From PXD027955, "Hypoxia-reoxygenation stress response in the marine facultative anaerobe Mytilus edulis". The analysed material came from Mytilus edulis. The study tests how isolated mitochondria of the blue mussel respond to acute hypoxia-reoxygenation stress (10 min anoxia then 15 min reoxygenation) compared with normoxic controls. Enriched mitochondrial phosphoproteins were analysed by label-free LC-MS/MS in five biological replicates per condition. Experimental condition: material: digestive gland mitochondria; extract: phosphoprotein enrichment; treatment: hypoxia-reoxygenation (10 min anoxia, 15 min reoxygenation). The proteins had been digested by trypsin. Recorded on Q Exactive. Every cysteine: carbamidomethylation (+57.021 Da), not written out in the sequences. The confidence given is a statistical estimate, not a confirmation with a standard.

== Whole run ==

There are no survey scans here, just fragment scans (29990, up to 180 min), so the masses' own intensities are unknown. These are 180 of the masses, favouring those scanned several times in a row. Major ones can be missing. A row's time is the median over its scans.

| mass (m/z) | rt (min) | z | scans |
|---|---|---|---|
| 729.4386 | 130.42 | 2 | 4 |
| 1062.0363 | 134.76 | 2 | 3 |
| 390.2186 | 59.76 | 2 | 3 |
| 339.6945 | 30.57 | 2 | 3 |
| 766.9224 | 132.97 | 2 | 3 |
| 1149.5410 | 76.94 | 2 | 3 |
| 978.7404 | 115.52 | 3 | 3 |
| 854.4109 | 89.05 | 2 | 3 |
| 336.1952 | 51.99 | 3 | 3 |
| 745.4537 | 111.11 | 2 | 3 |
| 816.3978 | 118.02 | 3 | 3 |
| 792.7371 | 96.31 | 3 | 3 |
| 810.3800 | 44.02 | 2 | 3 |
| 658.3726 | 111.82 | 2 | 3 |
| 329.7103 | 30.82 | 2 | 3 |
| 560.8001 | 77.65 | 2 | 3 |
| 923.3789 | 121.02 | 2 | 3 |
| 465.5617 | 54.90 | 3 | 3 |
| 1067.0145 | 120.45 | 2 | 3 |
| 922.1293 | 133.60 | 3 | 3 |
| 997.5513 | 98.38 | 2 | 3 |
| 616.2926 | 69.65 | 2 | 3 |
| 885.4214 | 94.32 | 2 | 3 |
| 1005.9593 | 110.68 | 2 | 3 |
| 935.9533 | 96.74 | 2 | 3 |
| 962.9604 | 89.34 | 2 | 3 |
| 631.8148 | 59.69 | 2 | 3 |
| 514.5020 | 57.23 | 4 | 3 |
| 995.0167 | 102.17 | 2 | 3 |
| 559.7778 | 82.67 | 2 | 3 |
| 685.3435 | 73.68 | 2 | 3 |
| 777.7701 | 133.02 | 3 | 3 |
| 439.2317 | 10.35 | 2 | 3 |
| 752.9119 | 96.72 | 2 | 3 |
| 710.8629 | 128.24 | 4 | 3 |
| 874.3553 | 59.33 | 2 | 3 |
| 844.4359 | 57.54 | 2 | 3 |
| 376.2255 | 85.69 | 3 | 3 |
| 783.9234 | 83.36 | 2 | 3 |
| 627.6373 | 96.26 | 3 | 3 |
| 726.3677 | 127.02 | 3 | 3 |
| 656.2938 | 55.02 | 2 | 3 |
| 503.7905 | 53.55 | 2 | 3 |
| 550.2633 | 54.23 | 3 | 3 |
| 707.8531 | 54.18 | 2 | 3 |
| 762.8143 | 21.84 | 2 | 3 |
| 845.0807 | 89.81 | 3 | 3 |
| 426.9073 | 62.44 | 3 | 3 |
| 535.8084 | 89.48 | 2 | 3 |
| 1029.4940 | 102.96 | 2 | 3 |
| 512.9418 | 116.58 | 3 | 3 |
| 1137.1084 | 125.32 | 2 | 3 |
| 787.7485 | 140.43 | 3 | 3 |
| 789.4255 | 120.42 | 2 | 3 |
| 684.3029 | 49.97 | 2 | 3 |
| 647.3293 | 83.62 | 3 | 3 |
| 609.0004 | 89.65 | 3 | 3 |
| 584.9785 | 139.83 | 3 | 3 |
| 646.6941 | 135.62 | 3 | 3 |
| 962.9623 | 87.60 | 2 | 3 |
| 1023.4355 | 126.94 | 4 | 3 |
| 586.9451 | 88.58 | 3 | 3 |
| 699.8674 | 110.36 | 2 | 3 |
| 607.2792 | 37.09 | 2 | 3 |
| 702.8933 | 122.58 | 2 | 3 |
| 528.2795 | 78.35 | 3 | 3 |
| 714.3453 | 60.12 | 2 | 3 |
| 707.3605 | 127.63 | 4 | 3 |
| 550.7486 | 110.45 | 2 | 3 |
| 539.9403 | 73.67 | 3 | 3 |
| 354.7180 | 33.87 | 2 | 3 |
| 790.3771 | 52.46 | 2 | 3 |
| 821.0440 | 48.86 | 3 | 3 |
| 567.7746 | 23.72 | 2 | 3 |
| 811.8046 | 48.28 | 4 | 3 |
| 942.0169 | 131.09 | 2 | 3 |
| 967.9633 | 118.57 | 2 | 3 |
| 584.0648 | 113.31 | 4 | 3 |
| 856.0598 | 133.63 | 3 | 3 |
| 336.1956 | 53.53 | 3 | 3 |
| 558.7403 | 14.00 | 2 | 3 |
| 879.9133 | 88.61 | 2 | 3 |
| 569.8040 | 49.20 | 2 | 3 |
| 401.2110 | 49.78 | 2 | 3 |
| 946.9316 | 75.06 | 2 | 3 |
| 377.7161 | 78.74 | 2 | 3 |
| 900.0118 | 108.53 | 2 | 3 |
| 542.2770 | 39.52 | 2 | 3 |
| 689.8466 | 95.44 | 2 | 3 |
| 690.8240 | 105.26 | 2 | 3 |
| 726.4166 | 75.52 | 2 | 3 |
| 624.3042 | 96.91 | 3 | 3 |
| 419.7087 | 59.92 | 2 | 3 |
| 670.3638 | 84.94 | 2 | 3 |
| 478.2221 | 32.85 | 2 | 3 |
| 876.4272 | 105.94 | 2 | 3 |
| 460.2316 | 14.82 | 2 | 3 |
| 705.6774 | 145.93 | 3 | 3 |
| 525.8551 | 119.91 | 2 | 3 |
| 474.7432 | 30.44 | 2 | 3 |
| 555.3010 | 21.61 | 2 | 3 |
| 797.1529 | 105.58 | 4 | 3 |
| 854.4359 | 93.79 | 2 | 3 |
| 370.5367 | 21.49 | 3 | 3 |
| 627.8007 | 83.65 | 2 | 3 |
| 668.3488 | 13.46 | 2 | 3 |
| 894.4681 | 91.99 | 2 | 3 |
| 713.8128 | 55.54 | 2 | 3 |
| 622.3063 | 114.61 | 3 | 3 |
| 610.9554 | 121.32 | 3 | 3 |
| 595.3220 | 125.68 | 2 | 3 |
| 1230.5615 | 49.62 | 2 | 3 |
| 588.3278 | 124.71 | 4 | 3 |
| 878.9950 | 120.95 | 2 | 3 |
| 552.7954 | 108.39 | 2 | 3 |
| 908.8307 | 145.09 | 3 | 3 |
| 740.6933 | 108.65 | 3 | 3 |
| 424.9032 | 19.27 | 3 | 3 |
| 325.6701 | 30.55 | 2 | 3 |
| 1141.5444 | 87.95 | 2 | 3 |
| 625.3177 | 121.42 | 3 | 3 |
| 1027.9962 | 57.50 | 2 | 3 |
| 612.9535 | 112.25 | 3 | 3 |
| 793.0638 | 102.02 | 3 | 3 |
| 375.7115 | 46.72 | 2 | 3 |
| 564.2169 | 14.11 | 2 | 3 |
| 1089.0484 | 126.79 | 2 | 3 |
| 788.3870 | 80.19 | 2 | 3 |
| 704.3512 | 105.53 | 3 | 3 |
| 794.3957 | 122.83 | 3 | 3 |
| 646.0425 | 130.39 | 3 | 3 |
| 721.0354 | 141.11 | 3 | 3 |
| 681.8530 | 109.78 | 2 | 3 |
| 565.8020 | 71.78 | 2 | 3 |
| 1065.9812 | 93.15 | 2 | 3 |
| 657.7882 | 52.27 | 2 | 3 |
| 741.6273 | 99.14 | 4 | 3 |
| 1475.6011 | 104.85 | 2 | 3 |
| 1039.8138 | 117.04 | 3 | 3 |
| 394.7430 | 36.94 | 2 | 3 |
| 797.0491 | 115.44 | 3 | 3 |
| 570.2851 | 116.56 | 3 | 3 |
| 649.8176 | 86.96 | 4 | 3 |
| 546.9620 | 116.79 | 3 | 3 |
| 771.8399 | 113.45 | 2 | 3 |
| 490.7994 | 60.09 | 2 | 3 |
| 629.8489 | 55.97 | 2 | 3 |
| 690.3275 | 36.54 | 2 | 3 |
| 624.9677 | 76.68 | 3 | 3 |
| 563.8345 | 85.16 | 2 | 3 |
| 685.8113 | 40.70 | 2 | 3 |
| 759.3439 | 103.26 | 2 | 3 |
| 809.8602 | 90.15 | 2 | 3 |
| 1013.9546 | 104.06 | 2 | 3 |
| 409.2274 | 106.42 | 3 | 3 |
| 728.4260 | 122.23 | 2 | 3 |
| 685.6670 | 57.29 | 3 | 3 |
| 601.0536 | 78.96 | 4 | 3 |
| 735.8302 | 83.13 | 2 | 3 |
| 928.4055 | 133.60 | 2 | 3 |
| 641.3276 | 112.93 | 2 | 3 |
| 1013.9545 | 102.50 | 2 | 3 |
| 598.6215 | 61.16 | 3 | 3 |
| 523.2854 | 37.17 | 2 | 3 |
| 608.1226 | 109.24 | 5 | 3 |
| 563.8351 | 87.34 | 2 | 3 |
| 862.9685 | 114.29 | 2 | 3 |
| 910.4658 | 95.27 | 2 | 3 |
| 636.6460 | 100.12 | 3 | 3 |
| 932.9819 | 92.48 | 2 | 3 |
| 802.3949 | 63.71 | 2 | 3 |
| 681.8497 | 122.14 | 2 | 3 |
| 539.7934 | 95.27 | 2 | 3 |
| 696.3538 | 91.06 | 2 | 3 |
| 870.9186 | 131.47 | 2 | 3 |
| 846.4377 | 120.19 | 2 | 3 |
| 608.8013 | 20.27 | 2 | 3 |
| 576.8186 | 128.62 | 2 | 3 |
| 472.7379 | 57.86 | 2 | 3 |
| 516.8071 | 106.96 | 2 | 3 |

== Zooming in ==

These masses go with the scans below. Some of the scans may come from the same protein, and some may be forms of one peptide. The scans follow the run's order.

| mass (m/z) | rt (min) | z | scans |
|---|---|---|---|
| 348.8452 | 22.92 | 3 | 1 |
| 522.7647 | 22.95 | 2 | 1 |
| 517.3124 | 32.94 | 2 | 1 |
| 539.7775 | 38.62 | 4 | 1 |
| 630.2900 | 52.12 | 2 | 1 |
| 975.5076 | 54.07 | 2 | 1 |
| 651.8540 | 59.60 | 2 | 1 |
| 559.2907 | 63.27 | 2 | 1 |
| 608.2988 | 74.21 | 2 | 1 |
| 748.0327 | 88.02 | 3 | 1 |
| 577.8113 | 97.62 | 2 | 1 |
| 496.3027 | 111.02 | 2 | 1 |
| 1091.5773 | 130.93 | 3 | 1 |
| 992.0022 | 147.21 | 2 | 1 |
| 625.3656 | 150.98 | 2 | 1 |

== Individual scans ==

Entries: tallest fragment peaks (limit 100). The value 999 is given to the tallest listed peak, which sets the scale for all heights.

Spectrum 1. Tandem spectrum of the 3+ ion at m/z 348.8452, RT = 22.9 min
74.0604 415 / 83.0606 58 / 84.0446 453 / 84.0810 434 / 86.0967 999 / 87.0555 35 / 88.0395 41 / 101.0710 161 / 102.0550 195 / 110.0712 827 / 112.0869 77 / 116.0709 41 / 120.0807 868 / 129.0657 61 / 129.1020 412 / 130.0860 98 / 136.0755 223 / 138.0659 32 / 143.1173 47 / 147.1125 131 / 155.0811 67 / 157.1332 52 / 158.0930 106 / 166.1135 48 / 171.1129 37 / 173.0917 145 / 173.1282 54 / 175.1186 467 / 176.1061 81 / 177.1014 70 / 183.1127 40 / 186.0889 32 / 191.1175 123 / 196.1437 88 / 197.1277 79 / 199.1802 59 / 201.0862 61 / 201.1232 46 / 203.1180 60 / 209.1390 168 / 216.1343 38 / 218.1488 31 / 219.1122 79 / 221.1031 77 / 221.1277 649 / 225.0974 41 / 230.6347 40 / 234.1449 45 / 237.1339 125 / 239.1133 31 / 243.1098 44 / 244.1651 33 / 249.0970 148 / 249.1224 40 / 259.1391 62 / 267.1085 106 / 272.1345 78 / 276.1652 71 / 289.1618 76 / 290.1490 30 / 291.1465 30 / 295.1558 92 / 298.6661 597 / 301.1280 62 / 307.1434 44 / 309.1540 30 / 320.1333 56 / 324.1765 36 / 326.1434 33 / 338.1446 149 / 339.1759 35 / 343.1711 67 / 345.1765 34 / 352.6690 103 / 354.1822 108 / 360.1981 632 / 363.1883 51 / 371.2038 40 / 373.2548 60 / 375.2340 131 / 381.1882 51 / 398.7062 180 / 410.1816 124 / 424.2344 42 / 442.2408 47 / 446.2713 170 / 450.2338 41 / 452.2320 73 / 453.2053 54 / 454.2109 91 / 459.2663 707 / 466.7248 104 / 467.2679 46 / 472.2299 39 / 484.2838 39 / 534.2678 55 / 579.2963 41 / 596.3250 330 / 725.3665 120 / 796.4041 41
Assignments: y1 +R = 175.1186, y2 +N = 289.1618, y3 +A = 360.1981, y4 +V = 459.2663, y5 +H = 596.3250, y5++ = 298.6661, y6 +E = 725.3665, y6++ = 363.1883, y7 +A = 796.4041, y7++ = 398.7062, b2 +TF = 249.1224, b6++ = 343.1711, y1-NH3 = 158.0930, y2-NH3 = 272.1345, y4-NH3 = 442.2408, y5-NH3 = 579.2963, y6-H2O++ = 354.1822, a1 = 74.0604, a2 = 221.1277, internal-VA-CO = 143.1173, internal-VA = 171.1129, internal-AE-CO = 173.0917, internal-AN = 186.0889, internal-FA-CO = 191.1175, internal-AE = 201.0862, internal-HV-CO = 209.1390, internal-FA = 219.1122, internal-HV = 237.1339, internal-EH-CO = 239.1133, internal-EH-H2O = 249.0970, internal-EH = 267.1085, internal-AEH-H2O = 320.1333, internal-AEH = 338.1446, immonium E-H2O = 84.0446, immonium N = 87.0555, immonium E = 102.0550, immonium H = 110.0712, immonium R-NH3 = 112.0869, immonium F = 120.0807
Peptide: TFAEHVANR [confident, 99%]
Source protein: AnmK (MEDL_815, A0A8S3PPN7)

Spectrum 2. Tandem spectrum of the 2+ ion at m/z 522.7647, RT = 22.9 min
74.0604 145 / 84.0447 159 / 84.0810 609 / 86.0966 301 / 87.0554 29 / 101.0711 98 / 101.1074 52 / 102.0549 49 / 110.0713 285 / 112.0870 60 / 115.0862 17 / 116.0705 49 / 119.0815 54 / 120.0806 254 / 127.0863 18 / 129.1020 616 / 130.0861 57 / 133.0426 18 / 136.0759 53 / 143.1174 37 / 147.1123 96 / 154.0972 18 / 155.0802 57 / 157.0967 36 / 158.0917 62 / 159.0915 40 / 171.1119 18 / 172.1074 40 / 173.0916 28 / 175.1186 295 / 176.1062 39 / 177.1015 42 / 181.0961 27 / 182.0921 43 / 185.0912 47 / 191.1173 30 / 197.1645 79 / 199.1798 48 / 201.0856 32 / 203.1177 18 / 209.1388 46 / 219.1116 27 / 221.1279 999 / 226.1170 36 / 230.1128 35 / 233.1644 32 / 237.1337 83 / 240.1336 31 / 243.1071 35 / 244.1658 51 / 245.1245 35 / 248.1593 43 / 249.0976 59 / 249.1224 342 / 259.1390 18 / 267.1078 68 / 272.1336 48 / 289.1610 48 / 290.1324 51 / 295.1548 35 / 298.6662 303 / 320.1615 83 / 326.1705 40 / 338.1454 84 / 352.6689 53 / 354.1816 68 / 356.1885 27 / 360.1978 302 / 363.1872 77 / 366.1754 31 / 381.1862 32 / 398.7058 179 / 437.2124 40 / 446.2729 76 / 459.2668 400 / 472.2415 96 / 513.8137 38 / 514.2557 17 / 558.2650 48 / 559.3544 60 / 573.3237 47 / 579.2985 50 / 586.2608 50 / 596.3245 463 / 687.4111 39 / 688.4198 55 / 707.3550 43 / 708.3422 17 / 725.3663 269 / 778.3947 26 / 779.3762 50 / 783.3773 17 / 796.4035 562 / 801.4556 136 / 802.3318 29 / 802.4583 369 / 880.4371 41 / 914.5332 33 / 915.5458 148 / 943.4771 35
Same neutral mass as scan 1, at another charge and at about the same time. The peaks in common include scan 1's y3, y4, y5, y5++, y6, y6++, y7 and y7++.
Assignments: y1 +R = 175.1186, y2 +N = 289.1610, y3 +A = 360.1978, y4 +V = 459.2668, y5 +H = 596.3245, y5++ = 298.6662, y6 +E = 725.3663, y6++ = 363.1872, y7 +A = 796.4035, y7++ = 398.7058, y8 +F = 943.4771, y8++ = 472.2415, b2 +TF = 249.1224, b3 +A = 320.1615, b5 +EH = 586.2608, y1-NH3 = 158.0917, y2-NH3 = 272.1336, y5-NH3 = 579.2985, y6-H2O = 707.3550, y6-NH3 = 708.3422, y6-H2O++ = 354.1816, y7-H2O = 778.3947, y7-NH3 = 779.3762, a1 = 74.0604, a2 = 221.1279, a5 = 558.2650, prec-NH3++ = 514.2557, internal-VA-CO = 143.1174, internal-VA = 171.1119, internal-AE-CO = 173.0916, internal-FA-CO = 191.1173, internal-AE = 201.0856, internal-HV-CO = 209.1388, internal-FA = 219.1116, internal-HV = 237.1337, internal-EH-H2O = 249.0976, internal-EH = 267.1078, internal-AEH = 338.1454, internal-EHV = 366.1754, internal-AEHV = 437.2124, immonium E-H2O = 84.0447, immonium N = 87.0554, immonium E = 102.0549, immonium H = 110.0713, immonium R-NH3 = 112.0870, immonium F = 120.0806
Peptide: TFAEHVANR [confident, 99%]
Source protein: AnmK (MEDL_815, A0A8S3PPN7)

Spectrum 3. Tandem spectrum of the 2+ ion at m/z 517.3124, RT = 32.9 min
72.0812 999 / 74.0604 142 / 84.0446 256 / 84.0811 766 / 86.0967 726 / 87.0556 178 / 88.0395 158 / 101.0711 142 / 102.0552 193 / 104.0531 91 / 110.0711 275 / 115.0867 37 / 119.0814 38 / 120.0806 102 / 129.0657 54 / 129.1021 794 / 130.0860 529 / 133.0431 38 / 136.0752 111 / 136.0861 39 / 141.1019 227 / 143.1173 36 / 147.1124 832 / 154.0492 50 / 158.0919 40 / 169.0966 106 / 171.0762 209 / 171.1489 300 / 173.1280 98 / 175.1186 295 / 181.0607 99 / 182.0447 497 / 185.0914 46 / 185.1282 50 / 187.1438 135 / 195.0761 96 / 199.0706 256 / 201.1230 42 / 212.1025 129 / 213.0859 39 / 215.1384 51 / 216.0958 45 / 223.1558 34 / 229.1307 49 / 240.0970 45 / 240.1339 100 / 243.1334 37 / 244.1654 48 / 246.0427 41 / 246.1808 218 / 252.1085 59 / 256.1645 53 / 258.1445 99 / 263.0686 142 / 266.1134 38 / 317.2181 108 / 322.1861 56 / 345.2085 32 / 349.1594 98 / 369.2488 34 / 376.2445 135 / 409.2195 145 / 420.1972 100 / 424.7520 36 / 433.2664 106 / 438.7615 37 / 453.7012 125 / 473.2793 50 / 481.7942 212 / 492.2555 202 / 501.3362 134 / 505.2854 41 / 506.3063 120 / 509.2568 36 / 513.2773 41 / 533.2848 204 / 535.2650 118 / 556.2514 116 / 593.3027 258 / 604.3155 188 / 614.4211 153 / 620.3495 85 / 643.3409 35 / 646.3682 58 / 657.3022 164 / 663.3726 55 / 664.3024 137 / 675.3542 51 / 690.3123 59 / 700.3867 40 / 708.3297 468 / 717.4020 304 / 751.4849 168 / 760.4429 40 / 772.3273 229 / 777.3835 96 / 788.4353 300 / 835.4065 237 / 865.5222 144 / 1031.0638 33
Assignments: y1 +K = 147.1124, y2 +V = 246.1808, y3 +A = 317.2181, y5 +AL = 501.3362, y6 +L = 614.4211, y7 +H = 751.4849, y7++ = 376.2445, y8 +N = 865.5222, y8++ = 433.2664, y9++ +P = 481.7942, b2 +AP = 169.0966, b4 +NH = 420.1972, b5 +L = 533.2848, b6 +A = 604.3155, b7 +L = 717.4020, b8 +A = 788.4353, y1-H2O = 129.1021, y1-NH3 = 130.0860, y8-NH3++ = 424.7520, y9-NH3++ = 473.2793, b3-NH3 = 266.1134, a2 = 141.1019, a5 = 505.2854, a8 = 760.4429, internal-LA = 185.1282, internal-PN = 212.1025, internal-NH = 252.1085, internal-ALA = 256.1645, internal-PNH = 349.1594, internal-LALA = 369.2488, internal-PNHLAL = 646.3682, immonium V = 72.0812, immonium K-NH3 = 84.0811, immonium L/I = 86.0967, immonium N = 87.0556, immonium H = 110.0711
Peptide: APNHLALAVK [confident, 99%]
Source protein: long-chain-fatty-acid--CoA ligase (MEDL_51885, A0A8S3UBC2)
Probably mixed in: DM[+15.9949]DTM[+15.9949]SFR, 2+, precursor 517.70. Ions: y1 = 175.1186, b2 = 263.0686, y2 = 322.1861, y3 = 409.2195, y4 = 556.2514, y5 = 657.3022, y6 = 772.3273

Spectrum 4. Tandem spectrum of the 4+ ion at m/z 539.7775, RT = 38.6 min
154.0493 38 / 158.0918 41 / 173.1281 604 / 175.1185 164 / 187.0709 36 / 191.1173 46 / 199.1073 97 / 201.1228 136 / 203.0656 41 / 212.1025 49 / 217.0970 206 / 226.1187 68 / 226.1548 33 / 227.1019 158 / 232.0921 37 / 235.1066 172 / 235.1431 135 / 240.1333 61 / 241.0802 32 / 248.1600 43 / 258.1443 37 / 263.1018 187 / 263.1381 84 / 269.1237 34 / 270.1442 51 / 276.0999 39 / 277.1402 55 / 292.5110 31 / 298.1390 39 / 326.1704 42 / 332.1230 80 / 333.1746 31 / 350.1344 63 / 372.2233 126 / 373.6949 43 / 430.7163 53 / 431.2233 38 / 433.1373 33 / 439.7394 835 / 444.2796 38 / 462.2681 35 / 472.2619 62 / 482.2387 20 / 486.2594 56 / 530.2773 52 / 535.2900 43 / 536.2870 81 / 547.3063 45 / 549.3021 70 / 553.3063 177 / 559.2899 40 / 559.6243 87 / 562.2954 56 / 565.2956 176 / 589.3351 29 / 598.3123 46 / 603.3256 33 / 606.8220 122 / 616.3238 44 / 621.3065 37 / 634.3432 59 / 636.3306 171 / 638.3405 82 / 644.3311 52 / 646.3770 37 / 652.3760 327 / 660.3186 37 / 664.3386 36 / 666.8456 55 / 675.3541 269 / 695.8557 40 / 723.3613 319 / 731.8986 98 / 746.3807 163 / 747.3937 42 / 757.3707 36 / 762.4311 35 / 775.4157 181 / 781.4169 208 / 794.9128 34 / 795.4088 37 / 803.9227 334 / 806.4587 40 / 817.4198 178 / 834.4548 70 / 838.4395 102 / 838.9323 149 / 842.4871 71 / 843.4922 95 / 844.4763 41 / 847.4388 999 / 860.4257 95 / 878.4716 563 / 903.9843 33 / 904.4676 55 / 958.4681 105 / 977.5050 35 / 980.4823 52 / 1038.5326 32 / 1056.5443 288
Assignments: y1 +R = 175.1185, y4 +SVT = 462.2681, y5 +S = 549.3021, y6 +S = 636.3306, y7 +S = 723.3613, y8 +H = 860.4257, y8++ = 430.7163, y10 +PV = 1056.5443, y11++ +R = 606.8220, y12++ +H = 675.3541, y13++ +I = 731.8986, y14++ +S = 775.4157, y15++ +G = 803.9227, y15+++ = 536.2870, y16++ +S = 847.4388, y16+++ = 565.2956, y17++ +I = 903.9843, b2 +FD = 263.1018, b3 +S = 350.1344, y1-NH3 = 158.0918, y10-H2O = 1038.5326, y11-NH3++ = 598.3123, y12-NH3++ = 666.8456, y15-H2O++ = 794.9128, y16-H2O++ = 838.4395, y16-NH3++ = 838.9323, b3-H2O = 332.1230, a2 = 235.1066, internal-SI-CO = 173.1281, internal-SI = 201.1228, internal-DS = 203.0656, internal-SGS = 232.0921, internal-ISG-H2O = 240.1333, internal-ISG = 258.1443, y15-H2O++ iso1 = 795.4088
Peptide: FDSISGSIHRPVHSSSSVTR [confident, 99%]
Source protein: AnmK (MEDL_815, A0A8S3PPN7)

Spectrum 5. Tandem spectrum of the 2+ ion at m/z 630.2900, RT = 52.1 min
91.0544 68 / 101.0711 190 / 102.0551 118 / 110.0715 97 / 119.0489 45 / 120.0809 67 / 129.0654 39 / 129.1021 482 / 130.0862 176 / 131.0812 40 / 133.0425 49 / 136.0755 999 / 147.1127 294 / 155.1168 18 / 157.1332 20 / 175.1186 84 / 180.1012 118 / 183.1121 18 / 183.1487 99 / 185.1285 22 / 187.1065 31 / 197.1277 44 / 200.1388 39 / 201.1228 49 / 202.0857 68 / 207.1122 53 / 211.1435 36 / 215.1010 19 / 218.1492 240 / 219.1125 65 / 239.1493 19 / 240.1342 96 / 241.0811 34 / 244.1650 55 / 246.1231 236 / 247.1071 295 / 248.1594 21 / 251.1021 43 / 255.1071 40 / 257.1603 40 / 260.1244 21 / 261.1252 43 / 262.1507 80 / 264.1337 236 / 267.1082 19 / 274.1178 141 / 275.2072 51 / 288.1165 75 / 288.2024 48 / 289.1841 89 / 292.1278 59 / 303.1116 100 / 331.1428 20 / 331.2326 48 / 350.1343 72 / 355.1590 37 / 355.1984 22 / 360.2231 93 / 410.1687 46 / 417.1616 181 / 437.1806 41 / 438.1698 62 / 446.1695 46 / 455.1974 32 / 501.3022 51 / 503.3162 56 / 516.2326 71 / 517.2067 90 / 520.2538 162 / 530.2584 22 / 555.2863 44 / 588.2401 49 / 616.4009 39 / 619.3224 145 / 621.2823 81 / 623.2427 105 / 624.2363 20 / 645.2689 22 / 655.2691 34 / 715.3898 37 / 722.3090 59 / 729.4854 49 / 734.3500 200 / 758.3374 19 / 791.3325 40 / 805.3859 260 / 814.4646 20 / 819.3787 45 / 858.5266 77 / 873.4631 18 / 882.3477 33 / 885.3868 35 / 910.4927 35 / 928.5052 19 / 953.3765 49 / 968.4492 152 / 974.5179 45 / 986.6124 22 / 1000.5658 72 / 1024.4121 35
Assignments: y1 +K = 147.1127, y2 +A = 218.1492, y3 +A = 289.1841, y4 +A = 360.2231, y5 +C = 520.2538, y6 +V = 619.3224, y7 +D = 734.3500, y8 +A = 805.3859, y9 +Y = 968.4492, b2 +QY = 292.1278, y1-H2O = 129.1021, y1-NH3 = 130.0862, y2-H2O = 200.1388, y2-NH3 = 201.1228, b2-H2O = 274.1178, b3-H2O = 437.1806, b3-NH3 = 438.1698, b5-H2O = 623.2427, b6-H2O = 722.3090, b7-H2O = 882.3477, b8-H2O = 953.3765, b9-H2O = 1024.4121, a1 = 101.0711, a2 = 264.1337, prec-H2O++ = 621.2823, internal-DV-CO = 187.1065, internal-DV = 215.1010, internal-CAA = 303.1116, internal-VCA = 331.1428, internal-YAD = 350.1343, internal-ADVC = 446.1695, immonium C(cam) = 133.0425, immonium Y = 136.0755
Peptide: QYYADVCAAAK [confident, 99%]
Source protein: long-chain-fatty-acid--CoA ligase (MEDL_51885, A0A8S3UBC2)

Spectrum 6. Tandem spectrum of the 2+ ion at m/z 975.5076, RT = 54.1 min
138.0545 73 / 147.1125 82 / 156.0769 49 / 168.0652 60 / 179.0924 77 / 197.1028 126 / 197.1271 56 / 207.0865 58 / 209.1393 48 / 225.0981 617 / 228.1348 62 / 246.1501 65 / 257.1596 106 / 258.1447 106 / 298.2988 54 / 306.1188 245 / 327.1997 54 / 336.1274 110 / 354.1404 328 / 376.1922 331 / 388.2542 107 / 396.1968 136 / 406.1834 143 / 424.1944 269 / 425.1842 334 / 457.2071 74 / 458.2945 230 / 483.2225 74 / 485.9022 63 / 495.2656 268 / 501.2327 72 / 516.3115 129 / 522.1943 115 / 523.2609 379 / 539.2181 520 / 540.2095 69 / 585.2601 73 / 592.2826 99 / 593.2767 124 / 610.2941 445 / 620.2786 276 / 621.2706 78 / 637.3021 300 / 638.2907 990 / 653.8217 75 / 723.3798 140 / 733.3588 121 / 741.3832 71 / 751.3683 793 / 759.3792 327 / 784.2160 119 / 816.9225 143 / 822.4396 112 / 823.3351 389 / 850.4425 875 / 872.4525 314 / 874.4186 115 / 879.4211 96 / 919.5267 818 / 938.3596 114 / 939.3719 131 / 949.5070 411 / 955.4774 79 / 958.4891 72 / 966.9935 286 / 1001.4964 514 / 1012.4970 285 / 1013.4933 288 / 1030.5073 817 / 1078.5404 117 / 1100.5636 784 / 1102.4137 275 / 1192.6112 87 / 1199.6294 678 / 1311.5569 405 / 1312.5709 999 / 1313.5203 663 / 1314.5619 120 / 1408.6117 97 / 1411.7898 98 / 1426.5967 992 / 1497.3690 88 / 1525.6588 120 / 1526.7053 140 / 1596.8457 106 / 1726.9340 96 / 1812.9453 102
Assignments: y1 +K = 147.1125, y3 +LQ = 388.2542, y4 +Q = 516.3115, y7 +NNQ = 872.4525, y8 +E = 1001.4964, y9 +V = 1100.5636, y10 +V = 1199.6294, y12 +VL = 1411.7898, y14 +AN = 1596.8457, y16 +SE = 1812.9453, b2 +HS = 225.0981, b3 +E = 354.1404, b4 +A = 425.1842, b5 +N = 539.2181, b6 +V = 638.2907, b7 +L = 751.3683, b8 +V = 850.4425, b9 +V = 949.5070, b10 +E = 1078.5404, b11 +N = 1192.6112, b12++ +N = 653.8217, y2-H2O = 257.1596, y2-NH3 = 258.1447, y6-NH3 = 741.3832, b2-H2O = 207.0865, b3-H2O = 336.1274, b5-NH3 = 522.1943, b6-H2O = 620.2786, b6-NH3 = 621.2706, b7-H2O = 733.3588, a2 = 197.1028, a6 = 610.2941, a7 = 723.3798, a8 = 822.4396, prec-NH3++ = 966.9935, internal-NVL = 327.1997
Peptide: HSEANVLVVENNQQLQK [confident, 99%]
Source protein: long-chain-fatty-acid--CoA ligase (MEDL_51885, A0A8S3UBC2)

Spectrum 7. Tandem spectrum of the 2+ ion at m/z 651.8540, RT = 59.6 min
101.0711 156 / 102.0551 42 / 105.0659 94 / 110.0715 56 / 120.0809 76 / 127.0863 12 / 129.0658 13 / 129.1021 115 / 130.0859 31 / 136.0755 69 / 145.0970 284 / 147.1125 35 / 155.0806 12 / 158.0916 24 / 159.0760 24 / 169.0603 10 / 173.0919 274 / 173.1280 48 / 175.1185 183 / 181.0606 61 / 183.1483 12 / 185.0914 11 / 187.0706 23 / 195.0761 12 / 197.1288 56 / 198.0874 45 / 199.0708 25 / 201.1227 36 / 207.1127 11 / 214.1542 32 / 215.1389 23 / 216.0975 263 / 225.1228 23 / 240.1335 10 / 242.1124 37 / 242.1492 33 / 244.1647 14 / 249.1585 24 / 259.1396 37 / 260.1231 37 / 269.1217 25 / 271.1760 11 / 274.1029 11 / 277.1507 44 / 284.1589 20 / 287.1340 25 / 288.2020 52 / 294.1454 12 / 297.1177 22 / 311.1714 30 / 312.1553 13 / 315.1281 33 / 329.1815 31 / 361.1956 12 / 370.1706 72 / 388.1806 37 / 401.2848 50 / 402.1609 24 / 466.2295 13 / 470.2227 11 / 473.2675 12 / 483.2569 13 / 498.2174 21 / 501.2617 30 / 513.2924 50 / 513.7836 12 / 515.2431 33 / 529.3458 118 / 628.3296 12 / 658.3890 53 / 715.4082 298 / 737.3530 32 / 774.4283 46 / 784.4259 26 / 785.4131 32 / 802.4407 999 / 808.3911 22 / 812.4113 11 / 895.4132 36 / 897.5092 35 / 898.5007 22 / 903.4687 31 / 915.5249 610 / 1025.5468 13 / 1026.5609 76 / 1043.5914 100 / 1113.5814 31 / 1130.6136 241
Assignments: y1 +R = 175.1185, y2 +I = 288.2020, y3 +L = 401.2848, y4 +Q = 529.3458, y5 +E = 658.3890, y6 +G = 715.4082, y7 +S = 802.4407, y8 +L = 915.5249, y9 +Q = 1043.5914, y10 +S = 1130.6136, b2 +TA = 173.0919, b3 +S = 260.1231, b4 +Q = 388.1806, b5 +L = 501.2617, y1-NH3 = 158.0916, y2-NH3 = 271.1760, y7-H2O = 784.4259, y7-NH3 = 785.4131, y8-H2O = 897.5092, y8-NH3 = 898.5007, y9-NH3 = 1026.5609, y9-H2O++ = 513.2924, y9-NH3++ = 513.7836, y10-NH3 = 1113.5814, b2-H2O = 155.0806, b3-H2O = 242.1124, b4-H2O = 370.1706, b5-H2O = 483.2569, a2 = 145.0970, a5 = 473.2675, internal-AS = 159.0760, internal-GE-H2O = 169.0603, internal-LS-CO = 173.1280, internal-GE = 187.0706, internal-SQ-H2O = 198.0874, internal-LS = 201.1227, internal-QL-CO = 214.1542, internal-SQ = 216.0975, internal-QL = 242.1492, internal-ASQ-H2O = 269.1217, internal-SGE = 274.1029, internal-ASQ = 287.1340, internal-GEQ-H2O = 297.1177, internal-SQL-H2O = 311.1714, internal-GEQ = 315.1281, internal-SQL = 329.1815, internal-SGEQ = 402.1609, immonium Q = 101.0711, immonium E = 102.0551
Peptide: TASQLSGEQLIR [confident, 99%]
Source protein: AnmK (MEDL_815, A0A8S3PPN7)

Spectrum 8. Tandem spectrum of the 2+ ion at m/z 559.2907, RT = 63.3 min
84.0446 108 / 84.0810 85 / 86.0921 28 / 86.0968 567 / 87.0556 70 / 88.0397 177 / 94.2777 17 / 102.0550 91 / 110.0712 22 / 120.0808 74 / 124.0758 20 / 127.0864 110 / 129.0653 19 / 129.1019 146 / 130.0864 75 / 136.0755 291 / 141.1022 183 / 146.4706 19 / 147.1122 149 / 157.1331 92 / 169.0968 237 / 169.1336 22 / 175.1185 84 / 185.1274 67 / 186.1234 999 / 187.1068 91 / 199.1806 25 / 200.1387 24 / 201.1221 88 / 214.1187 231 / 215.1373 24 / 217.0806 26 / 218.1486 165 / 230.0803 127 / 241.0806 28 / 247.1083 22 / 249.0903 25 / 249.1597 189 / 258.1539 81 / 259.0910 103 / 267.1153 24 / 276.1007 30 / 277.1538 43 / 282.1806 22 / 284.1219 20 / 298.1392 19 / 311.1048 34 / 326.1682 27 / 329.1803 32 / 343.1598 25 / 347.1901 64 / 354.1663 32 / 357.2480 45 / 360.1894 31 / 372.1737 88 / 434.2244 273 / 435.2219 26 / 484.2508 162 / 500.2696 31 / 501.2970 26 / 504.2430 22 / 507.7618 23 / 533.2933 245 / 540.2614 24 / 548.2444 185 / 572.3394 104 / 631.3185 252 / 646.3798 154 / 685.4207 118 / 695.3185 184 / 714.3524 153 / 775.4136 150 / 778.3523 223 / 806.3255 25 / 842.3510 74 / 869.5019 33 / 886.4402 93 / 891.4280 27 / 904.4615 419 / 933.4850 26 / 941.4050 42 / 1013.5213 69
Assignments: y1 +K = 147.1122, y2 +A = 218.1486, y3 +E = 347.1901, y4 +S = 434.2244, y5 +V = 533.2933, y6 +I = 646.3798, y7 +E = 775.4136, y8 +E = 904.4615, b2 +NV = 214.1187, b3 +E = 343.1598, y1-H2O = 129.1019, y1-NH3 = 130.0864, y2-H2O = 200.1387, y2-NH3 = 201.1221, y3-H2O = 329.1803, y8-H2O = 886.4402, a1 = 87.0556, a2 = 186.1234, internal-VS-H2O = 169.0968, internal-VS = 187.1068, internal-SE = 217.0806, internal-EE-H2O = 241.0806, internal-EE = 259.0910, internal-EEI-H2O = 354.1663, internal-EEI = 372.1737, immonium E-H2O = 84.0446, immonium K-NH3 = 84.0810, immonium L/I = 86.0968, immonium E = 102.0550
Peptide: NVEEIVSEAK [confident, 99%]
Source protein: long-chain-fatty-acid--CoA ligase (MEDL_51885, A0A8S3UBC2)

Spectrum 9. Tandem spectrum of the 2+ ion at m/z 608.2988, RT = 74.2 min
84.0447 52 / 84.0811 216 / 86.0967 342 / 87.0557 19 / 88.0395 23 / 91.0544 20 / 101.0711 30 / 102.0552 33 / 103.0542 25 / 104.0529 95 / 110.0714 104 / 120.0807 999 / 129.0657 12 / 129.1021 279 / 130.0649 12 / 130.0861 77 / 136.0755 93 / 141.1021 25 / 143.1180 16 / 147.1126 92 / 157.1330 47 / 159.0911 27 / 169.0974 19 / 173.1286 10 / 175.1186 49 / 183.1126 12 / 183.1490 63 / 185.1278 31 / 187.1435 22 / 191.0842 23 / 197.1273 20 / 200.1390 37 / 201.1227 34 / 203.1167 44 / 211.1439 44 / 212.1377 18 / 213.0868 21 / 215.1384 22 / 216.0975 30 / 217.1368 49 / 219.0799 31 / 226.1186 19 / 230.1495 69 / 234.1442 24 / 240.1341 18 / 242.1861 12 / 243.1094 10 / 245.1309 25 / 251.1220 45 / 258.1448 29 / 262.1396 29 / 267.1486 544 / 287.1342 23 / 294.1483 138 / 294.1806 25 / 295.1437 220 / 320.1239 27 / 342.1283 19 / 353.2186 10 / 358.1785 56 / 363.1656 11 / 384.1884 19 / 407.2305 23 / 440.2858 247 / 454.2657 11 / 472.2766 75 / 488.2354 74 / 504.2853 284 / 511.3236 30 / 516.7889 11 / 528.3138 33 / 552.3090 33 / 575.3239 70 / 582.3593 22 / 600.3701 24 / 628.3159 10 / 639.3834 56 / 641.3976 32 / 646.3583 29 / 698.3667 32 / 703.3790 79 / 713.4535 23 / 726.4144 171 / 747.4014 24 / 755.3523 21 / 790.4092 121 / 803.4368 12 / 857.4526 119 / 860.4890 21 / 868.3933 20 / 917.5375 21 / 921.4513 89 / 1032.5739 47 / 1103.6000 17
Assignments: y1 +K = 147.1126, y2 +M[+15.9949] = 294.1483, y3 +I = 407.2305, y4 +P = 504.2853, y5 +A = 575.3239, y6 +A = 646.3583, y7 +G = 703.3790, y8 +S = 790.4092, y9 +M = 921.4513, b2 +FF = 295.1437, y1-H2O = 129.1021, y1-NH3 = 130.0861, y2-CH4SO = 230.1495, y4-CH4SO = 440.2858, y5-CH4SO = 511.3236, y6-CH4SO = 582.3593, y7-CH4SO = 639.3834, y8-CH4SO = 726.4144, y9-CH4SO = 857.4526, a2 = 267.1486, internal-GA-CO = 101.0711, internal-GA = 129.0657, internal-AP-CO = 141.1021, internal-AP = 169.0974, internal-PI-CO = 183.1490, internal-MS-CO = 191.0842, internal-PI = 211.1439, internal-SGA = 216.0975, internal-MS = 219.0799, internal-AAP = 240.1341, internal-SGAA = 287.1342, internal-AAPI = 353.2186, internal-PIM[+15.9949] = 358.1785, immonium K-NH3 = 84.0811, immonium L/I = 86.0967, immonium M = 104.0529, immonium F = 120.0807
Peptide: FFMSGAAPIM[+15.9949]K [confident, 99%]
Source protein: long-chain-fatty-acid--CoA ligase (MEDL_51885, A0A8S3UBC2)
Probably mixed in: IADGFLKPIDK, 2+, precursor 608.85. Ions: b2 = 185.1278, y2 = 262.1396, y4 = 472.2766, y5 = 600.3701, y6 = 713.4535, y9 = 1032.5739

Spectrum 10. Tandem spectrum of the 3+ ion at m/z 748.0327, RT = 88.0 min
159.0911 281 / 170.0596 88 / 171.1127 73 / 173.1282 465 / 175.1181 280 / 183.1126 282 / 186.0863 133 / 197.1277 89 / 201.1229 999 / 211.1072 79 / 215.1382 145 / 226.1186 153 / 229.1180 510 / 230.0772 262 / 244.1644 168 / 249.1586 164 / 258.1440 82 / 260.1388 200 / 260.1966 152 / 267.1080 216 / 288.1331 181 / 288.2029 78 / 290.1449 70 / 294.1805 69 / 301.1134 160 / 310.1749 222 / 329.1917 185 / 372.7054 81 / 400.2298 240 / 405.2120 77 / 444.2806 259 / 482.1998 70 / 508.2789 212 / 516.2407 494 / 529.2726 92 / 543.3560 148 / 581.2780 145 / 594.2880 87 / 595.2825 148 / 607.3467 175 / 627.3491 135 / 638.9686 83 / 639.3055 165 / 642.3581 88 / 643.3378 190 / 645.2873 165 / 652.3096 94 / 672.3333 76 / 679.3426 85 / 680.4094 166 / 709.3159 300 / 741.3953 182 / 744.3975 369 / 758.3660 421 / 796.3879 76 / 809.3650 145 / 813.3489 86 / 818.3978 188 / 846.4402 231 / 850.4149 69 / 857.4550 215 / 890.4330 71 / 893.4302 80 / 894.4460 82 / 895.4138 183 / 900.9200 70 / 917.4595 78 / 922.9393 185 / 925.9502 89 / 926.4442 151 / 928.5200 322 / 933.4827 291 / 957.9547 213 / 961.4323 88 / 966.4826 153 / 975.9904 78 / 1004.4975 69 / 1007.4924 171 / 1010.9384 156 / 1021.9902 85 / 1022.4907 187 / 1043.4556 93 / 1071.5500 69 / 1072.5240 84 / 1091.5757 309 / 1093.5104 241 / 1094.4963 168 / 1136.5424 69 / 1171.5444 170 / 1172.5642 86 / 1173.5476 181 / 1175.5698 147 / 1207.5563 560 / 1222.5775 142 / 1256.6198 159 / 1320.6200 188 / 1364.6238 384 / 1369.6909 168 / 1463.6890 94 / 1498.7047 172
Assignments: y1 +R = 175.1181, y2 +I = 288.2029, y7 = 846.4402, y10++ +FLF = 627.3491, y14++ = 893.4302, y16++ +DL = 1007.4924, b2 +VE = 229.1180, b2-H2O = 211.1072, a2 = 201.1229
Peptide: VEDLKDCEFLFPAFENIR [unlikely, 35%]
Source protein: Uncharacterized protein (MEDL_11220, A0A8S3QNF2), if the peptide is right
Probably mixed in: TWNCSGFLEAPGR, 2+, precursor 747.84. Ions: b2 = 288.1331, y3 = 329.1917, y4 = 400.2298, y5 = 529.2726, y6 = 642.3581, y9 = 933.4827, y10 = 1093.5104, y11 = 1207.5563

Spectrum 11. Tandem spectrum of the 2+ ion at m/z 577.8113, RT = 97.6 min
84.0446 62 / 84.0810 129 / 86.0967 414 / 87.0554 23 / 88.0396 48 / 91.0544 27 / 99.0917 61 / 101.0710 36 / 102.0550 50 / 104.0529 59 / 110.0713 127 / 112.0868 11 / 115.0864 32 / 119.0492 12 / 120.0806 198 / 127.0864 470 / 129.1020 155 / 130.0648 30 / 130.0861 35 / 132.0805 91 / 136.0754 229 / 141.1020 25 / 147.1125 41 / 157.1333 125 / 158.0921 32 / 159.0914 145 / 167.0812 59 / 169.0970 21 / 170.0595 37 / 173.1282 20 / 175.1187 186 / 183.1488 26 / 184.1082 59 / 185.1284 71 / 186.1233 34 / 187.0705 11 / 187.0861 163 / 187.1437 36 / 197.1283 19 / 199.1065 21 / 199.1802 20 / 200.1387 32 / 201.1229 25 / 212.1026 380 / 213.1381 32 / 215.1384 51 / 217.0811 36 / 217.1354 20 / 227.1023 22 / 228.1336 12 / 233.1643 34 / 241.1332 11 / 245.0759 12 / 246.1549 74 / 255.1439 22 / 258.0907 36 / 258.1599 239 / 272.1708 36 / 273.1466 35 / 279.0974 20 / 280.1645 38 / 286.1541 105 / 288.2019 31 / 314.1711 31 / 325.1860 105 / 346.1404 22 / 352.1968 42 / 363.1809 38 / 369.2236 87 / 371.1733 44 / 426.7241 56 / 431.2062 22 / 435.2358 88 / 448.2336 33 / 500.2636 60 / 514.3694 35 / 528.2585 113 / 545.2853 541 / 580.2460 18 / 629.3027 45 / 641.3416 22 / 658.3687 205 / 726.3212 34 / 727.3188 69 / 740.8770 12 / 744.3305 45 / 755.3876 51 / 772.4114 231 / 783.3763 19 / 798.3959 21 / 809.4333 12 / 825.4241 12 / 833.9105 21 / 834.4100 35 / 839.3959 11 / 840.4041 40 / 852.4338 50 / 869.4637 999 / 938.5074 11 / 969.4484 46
Assignments: y1 +R = 175.1187, y2 +L = 288.2019, y3 +C = 448.2336, y4 +P = 545.2853, y4++ = 273.1466, y5 +L = 658.3687, y6 +N = 772.4114, y7 +P = 869.4637, y7++ = 435.2358, b2 +VW = 286.1541, y1-NH3 = 158.0921, y3-NH3 = 431.2062, y4-NH3 = 528.2585, y5-NH3 = 641.3416, y6-NH3 = 755.3876, y7-NH3 = 852.4338, y7-NH3++ = 426.7241, a2 = 258.1599, internal-PN-CO = 184.1082, internal-NL-CO = 200.1387, internal-PN = 212.1026, internal-NL = 228.1336, internal-PC = 258.0907, internal-PNL = 325.1860, internal-LPC = 371.1733, immonium L/I = 86.0967, immonium N = 87.0554, immonium R-NH3 = 112.0868, immonium W = 159.0914
Peptide: VWPNLPCLR [confident, 99%]
Source protein: long-chain-fatty-acid--CoA ligase (MEDL_51885, A0A8S3UBC2)

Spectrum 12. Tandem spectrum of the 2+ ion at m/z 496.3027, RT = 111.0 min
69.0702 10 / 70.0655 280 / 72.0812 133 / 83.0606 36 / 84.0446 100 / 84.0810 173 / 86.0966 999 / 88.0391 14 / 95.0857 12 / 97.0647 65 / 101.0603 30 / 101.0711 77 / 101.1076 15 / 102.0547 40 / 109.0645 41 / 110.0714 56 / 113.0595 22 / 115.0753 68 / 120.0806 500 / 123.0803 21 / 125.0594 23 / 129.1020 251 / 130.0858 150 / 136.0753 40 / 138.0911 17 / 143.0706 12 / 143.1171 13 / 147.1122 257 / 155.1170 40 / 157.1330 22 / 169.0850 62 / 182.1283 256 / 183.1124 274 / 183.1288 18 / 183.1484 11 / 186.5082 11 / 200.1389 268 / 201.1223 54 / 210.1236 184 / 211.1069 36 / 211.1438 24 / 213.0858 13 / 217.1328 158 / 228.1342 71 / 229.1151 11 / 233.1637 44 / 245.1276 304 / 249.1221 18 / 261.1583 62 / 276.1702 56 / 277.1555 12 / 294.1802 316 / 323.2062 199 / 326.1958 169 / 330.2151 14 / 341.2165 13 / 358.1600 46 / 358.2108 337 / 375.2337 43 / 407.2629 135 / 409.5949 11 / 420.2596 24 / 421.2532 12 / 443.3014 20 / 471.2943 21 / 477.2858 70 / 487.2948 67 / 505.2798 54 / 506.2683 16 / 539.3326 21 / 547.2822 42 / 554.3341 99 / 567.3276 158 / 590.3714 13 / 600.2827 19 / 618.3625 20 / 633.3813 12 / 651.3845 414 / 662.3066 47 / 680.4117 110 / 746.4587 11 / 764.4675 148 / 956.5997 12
Assignments: y1 +K = 147.1122, y2 +F = 294.1802, y3 +L = 407.2629, y4 +F = 554.3341, y5 +P = 651.3845, y5++ = 326.1958, y6 +L = 764.4675, b2 +QV = 228.1342, b3 +L = 341.2165, y1-H2O = 129.1020, y1-NH3 = 130.0858, y2-H2O = 276.1702, y2-NH3 = 277.1555, b2-H2O = 210.1236, b2-NH3 = 211.1069, b3-H2O = 323.2062, b4-H2O = 420.2596, b5-H2O = 567.3276, b6-H2O = 680.4117, a1 = 101.0711, a2 = 200.1389, prec-H2O++ = 487.2948, internal-LP-CO = 183.1484, internal-LP = 211.1438, internal-PF-CO = 217.1328, internal-FL-CO = 233.1637, internal-PF = 245.1276, internal-FL = 261.1583, internal-LPF = 358.2108, internal-LPFL = 471.2943, internal-PFLF = 505.2798, immonium P = 70.0655, immonium V = 72.0812, immonium Q-NH3 = 84.0446, immonium K-NH3 = 84.0810, immonium L/I = 86.0966, immonium K = 101.1076, immonium F = 120.0806
Peptide: QVLPFLFK [confident, 99%]
Source protein: NPFR (MEDL_15136, A0A8S3QUR0)

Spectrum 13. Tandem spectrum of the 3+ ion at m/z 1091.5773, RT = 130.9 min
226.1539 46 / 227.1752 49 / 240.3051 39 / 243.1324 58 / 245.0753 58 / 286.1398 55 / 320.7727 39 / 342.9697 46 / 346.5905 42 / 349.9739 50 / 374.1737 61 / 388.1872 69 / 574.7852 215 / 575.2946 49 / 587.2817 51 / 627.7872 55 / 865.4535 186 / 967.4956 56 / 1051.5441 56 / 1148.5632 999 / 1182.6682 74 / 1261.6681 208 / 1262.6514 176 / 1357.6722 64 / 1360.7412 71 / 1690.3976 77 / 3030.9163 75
Assignments: y7 = 865.4535, y10 +PAD = 1148.5632, y10++ = 574.7852, b2 +EI = 243.1324, b10 = 1182.6682, b3-H2O = 388.1872, internal-PK = 226.1539, internal-LL = 227.1752, internal-DE = 245.0753, internal-VEG = 286.1398
Peptide: EIYEPKPVLLSVEGIDEVIPADSWSTTKR isolated at M+1 [possible, 60%]
Source protein: long-chain-fatty-acid--CoA ligase (MEDL_51885, A0A8S3UBC2), if the peptide is right

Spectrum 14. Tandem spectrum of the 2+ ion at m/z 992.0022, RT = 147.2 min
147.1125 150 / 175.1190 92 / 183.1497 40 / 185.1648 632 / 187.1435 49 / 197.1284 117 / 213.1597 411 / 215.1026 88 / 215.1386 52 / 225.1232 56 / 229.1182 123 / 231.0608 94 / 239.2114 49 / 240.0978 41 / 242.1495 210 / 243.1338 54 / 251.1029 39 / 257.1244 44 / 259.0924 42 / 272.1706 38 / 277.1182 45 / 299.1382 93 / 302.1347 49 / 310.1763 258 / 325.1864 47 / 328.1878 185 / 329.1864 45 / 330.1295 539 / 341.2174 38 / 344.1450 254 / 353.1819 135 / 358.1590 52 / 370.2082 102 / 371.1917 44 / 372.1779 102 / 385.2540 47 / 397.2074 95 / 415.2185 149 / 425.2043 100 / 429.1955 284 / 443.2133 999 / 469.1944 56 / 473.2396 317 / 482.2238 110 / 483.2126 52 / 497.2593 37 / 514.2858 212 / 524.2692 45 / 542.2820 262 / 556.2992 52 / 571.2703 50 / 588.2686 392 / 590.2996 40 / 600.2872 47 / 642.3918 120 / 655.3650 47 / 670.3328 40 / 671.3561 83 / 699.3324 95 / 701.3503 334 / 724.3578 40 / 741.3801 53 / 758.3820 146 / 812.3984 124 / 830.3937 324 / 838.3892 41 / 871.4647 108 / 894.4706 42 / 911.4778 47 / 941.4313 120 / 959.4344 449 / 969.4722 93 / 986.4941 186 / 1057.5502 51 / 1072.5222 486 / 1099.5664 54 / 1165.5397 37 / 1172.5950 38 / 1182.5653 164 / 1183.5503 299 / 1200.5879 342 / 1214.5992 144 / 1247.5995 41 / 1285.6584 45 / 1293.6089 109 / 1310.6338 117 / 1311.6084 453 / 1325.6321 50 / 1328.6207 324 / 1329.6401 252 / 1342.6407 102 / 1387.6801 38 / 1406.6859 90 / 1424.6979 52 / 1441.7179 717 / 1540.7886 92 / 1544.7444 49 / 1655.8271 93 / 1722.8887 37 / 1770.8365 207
Assignments: y1 +K = 147.1125, y2 +Y = 310.1763, y3 +Y = 473.2396, y4 +D = 588.2686, y5 +L = 701.3503, y6 +E = 830.3937, y7 +E = 959.4344, y8 +L = 1072.5222, y9 +Q = 1200.5879, y11 +LQ = 1441.7179, y12 +V = 1540.7886, y13 +D = 1655.8271, y14 +D = 1770.8365, b2 +VI = 213.1597, b3 +D = 328.1878, b4 +D = 443.2133, b5 +V = 542.2820, b6 +L = 655.3650, b8 +QQ = 911.4778, y7-H2O = 941.4313, y9-H2O = 1182.5653, y9-NH3 = 1183.5503, y10-H2O = 1310.6338, y10-NH3 = 1311.6084, y11-NH3 = 1424.6979, b4-H2O = 425.2043, b5-H2O = 524.2692, a2 = 185.1648, a4 = 415.2185, a5 = 514.2858, internal-DV = 215.1026, internal-LE-CO = 215.1386, internal-LE-H2O = 225.1232, internal-ID = 229.1182, internal-DD = 231.0608, internal-LQ = 242.1495, internal-LE = 243.1338, internal-QQ = 257.1244, internal-EE = 259.0924, internal-DDV = 330.1295, internal-VLQ = 341.2174, internal-IDD = 344.1450, internal-QLE-H2O = 353.1819, internal-ELD = 358.1590, internal-LQQ = 370.2082, internal-QLE = 371.1917, internal-LEE = 372.1779
Peptide: VIDDVLQQLEELDYYK [confident, 99%]
Source protein: AnmK (MEDL_815, A0A8S3PPN7)

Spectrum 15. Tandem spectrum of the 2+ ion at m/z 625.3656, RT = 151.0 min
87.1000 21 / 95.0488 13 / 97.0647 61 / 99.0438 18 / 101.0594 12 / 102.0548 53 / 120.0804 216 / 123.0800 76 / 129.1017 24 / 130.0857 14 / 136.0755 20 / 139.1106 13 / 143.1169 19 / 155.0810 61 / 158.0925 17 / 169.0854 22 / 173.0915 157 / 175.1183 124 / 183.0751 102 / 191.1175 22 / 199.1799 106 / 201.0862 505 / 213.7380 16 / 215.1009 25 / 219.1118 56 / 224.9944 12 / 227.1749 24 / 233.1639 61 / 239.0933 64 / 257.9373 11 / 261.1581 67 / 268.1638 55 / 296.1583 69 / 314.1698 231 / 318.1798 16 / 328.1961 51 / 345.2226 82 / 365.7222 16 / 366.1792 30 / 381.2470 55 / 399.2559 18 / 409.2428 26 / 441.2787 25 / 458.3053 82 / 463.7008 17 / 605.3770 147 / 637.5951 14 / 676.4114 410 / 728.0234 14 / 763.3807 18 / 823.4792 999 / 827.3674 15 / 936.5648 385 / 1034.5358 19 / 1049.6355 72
Assignments: y1 +R = 175.1183, y3 +GL = 345.2226, y4 +L = 458.3053, y5 +F = 605.3770, y6 +A = 676.4114, y7 +F = 823.4792, y8 +I = 936.5648, b2 +EA = 201.0862, b3 +L = 314.1698, y1-NH3 = 158.0925, y3-NH3 = 328.1961, y4-NH3 = 441.2787, b2-H2O = 183.0751, b3-H2O = 296.1583, b4-H2O = 409.2428, a1 = 102.0548, a2 = 173.0915, internal-FA-CO = 191.1175, internal-LI-CO = 199.1799, internal-FA = 219.1118, internal-LI = 227.1749, internal-IF-CO = 233.1639, internal-IF = 261.1581, internal-FLG = 318.1798, internal-FAF = 366.1792, immonium F = 120.0804
Peptide: EALIFAFLGLR [probable, 90%]
Source protein: AnmK (MEDL_815, A0A8S3PPN7)

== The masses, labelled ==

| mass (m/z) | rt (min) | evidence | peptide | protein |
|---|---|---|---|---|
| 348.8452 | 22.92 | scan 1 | TFAEHVANR | AnmK (A0A8S3PPN7) |
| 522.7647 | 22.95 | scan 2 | TFAEHVANR | AnmK (A0A8S3PPN7) |
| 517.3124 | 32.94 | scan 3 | APNHLALAVK | long-chain-fatty-acid--CoA ligase (A0A8S3UBC2) |
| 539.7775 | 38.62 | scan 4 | FDSISGSIHRPVHSSSSVTR | AnmK (A0A8S3PPN7) |
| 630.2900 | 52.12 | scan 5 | QYYADVCAAAK | long-chain-fatty-acid--CoA ligase (A0A8S3UBC2) |
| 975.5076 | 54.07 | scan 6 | HSEANVLVVENNQQLQK | long-chain-fatty-acid--CoA ligase (A0A8S3UBC2) |
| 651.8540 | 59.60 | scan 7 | TASQLSGEQLIR | AnmK (A0A8S3PPN7) |
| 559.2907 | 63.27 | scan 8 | NVEEIVSEAK | long-chain-fatty-acid--CoA ligase (A0A8S3UBC2) |
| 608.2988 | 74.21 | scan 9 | FFMSGAAPIM[+15.9949]K | long-chain-fatty-acid--CoA ligase (A0A8S3UBC2) |
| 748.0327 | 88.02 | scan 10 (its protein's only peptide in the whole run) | VEDLKDCEFLFPAFENIR (only a guess) | Uncharacterized protein (A0A8S3QNF2), if the peptide is right (rests on one peptide) |
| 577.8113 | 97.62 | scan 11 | VWPNLPCLR | long-chain-fatty-acid--CoA ligase (A0A8S3UBC2) |
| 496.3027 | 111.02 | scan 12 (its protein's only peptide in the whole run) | QVLPFLFK | NPFR (A0A8S3QUR0) (rests on one peptide) |
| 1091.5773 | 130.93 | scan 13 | EIYEPKPVLLSVEGIDEVIPADSWSTTKR isolated at M+1 (uncertain) | long-chain-fatty-acid--CoA ligase (A0A8S3UBC2), if the peptide is right |
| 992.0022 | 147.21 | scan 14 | VIDDVLQQLEELDYYK | AnmK (A0A8S3PPN7) |
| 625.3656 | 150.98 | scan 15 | EALIFAFLGLR | AnmK (A0A8S3PPN7) |

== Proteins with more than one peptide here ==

- Scans 1, 2, 4, 7, 14 and 15: 5 peptides of AnmK (MEDL_815, A0A8S3PPN7). These scans cover residues 56-67, 212-227, 260-268, 333-343 and 360-379 of its 401 residues.
- Scans 3, 5, 6, 8, 9 and 11: 6 peptides of long-chain-fatty-acid--CoA ligase (MEDL_51885, A0A8S3UBC2). These scans cover residues 248-257, 341-350, 362-372, 427-443, 447-455 and 702-712 of its 2675 residues. Scan 13 may belong here too.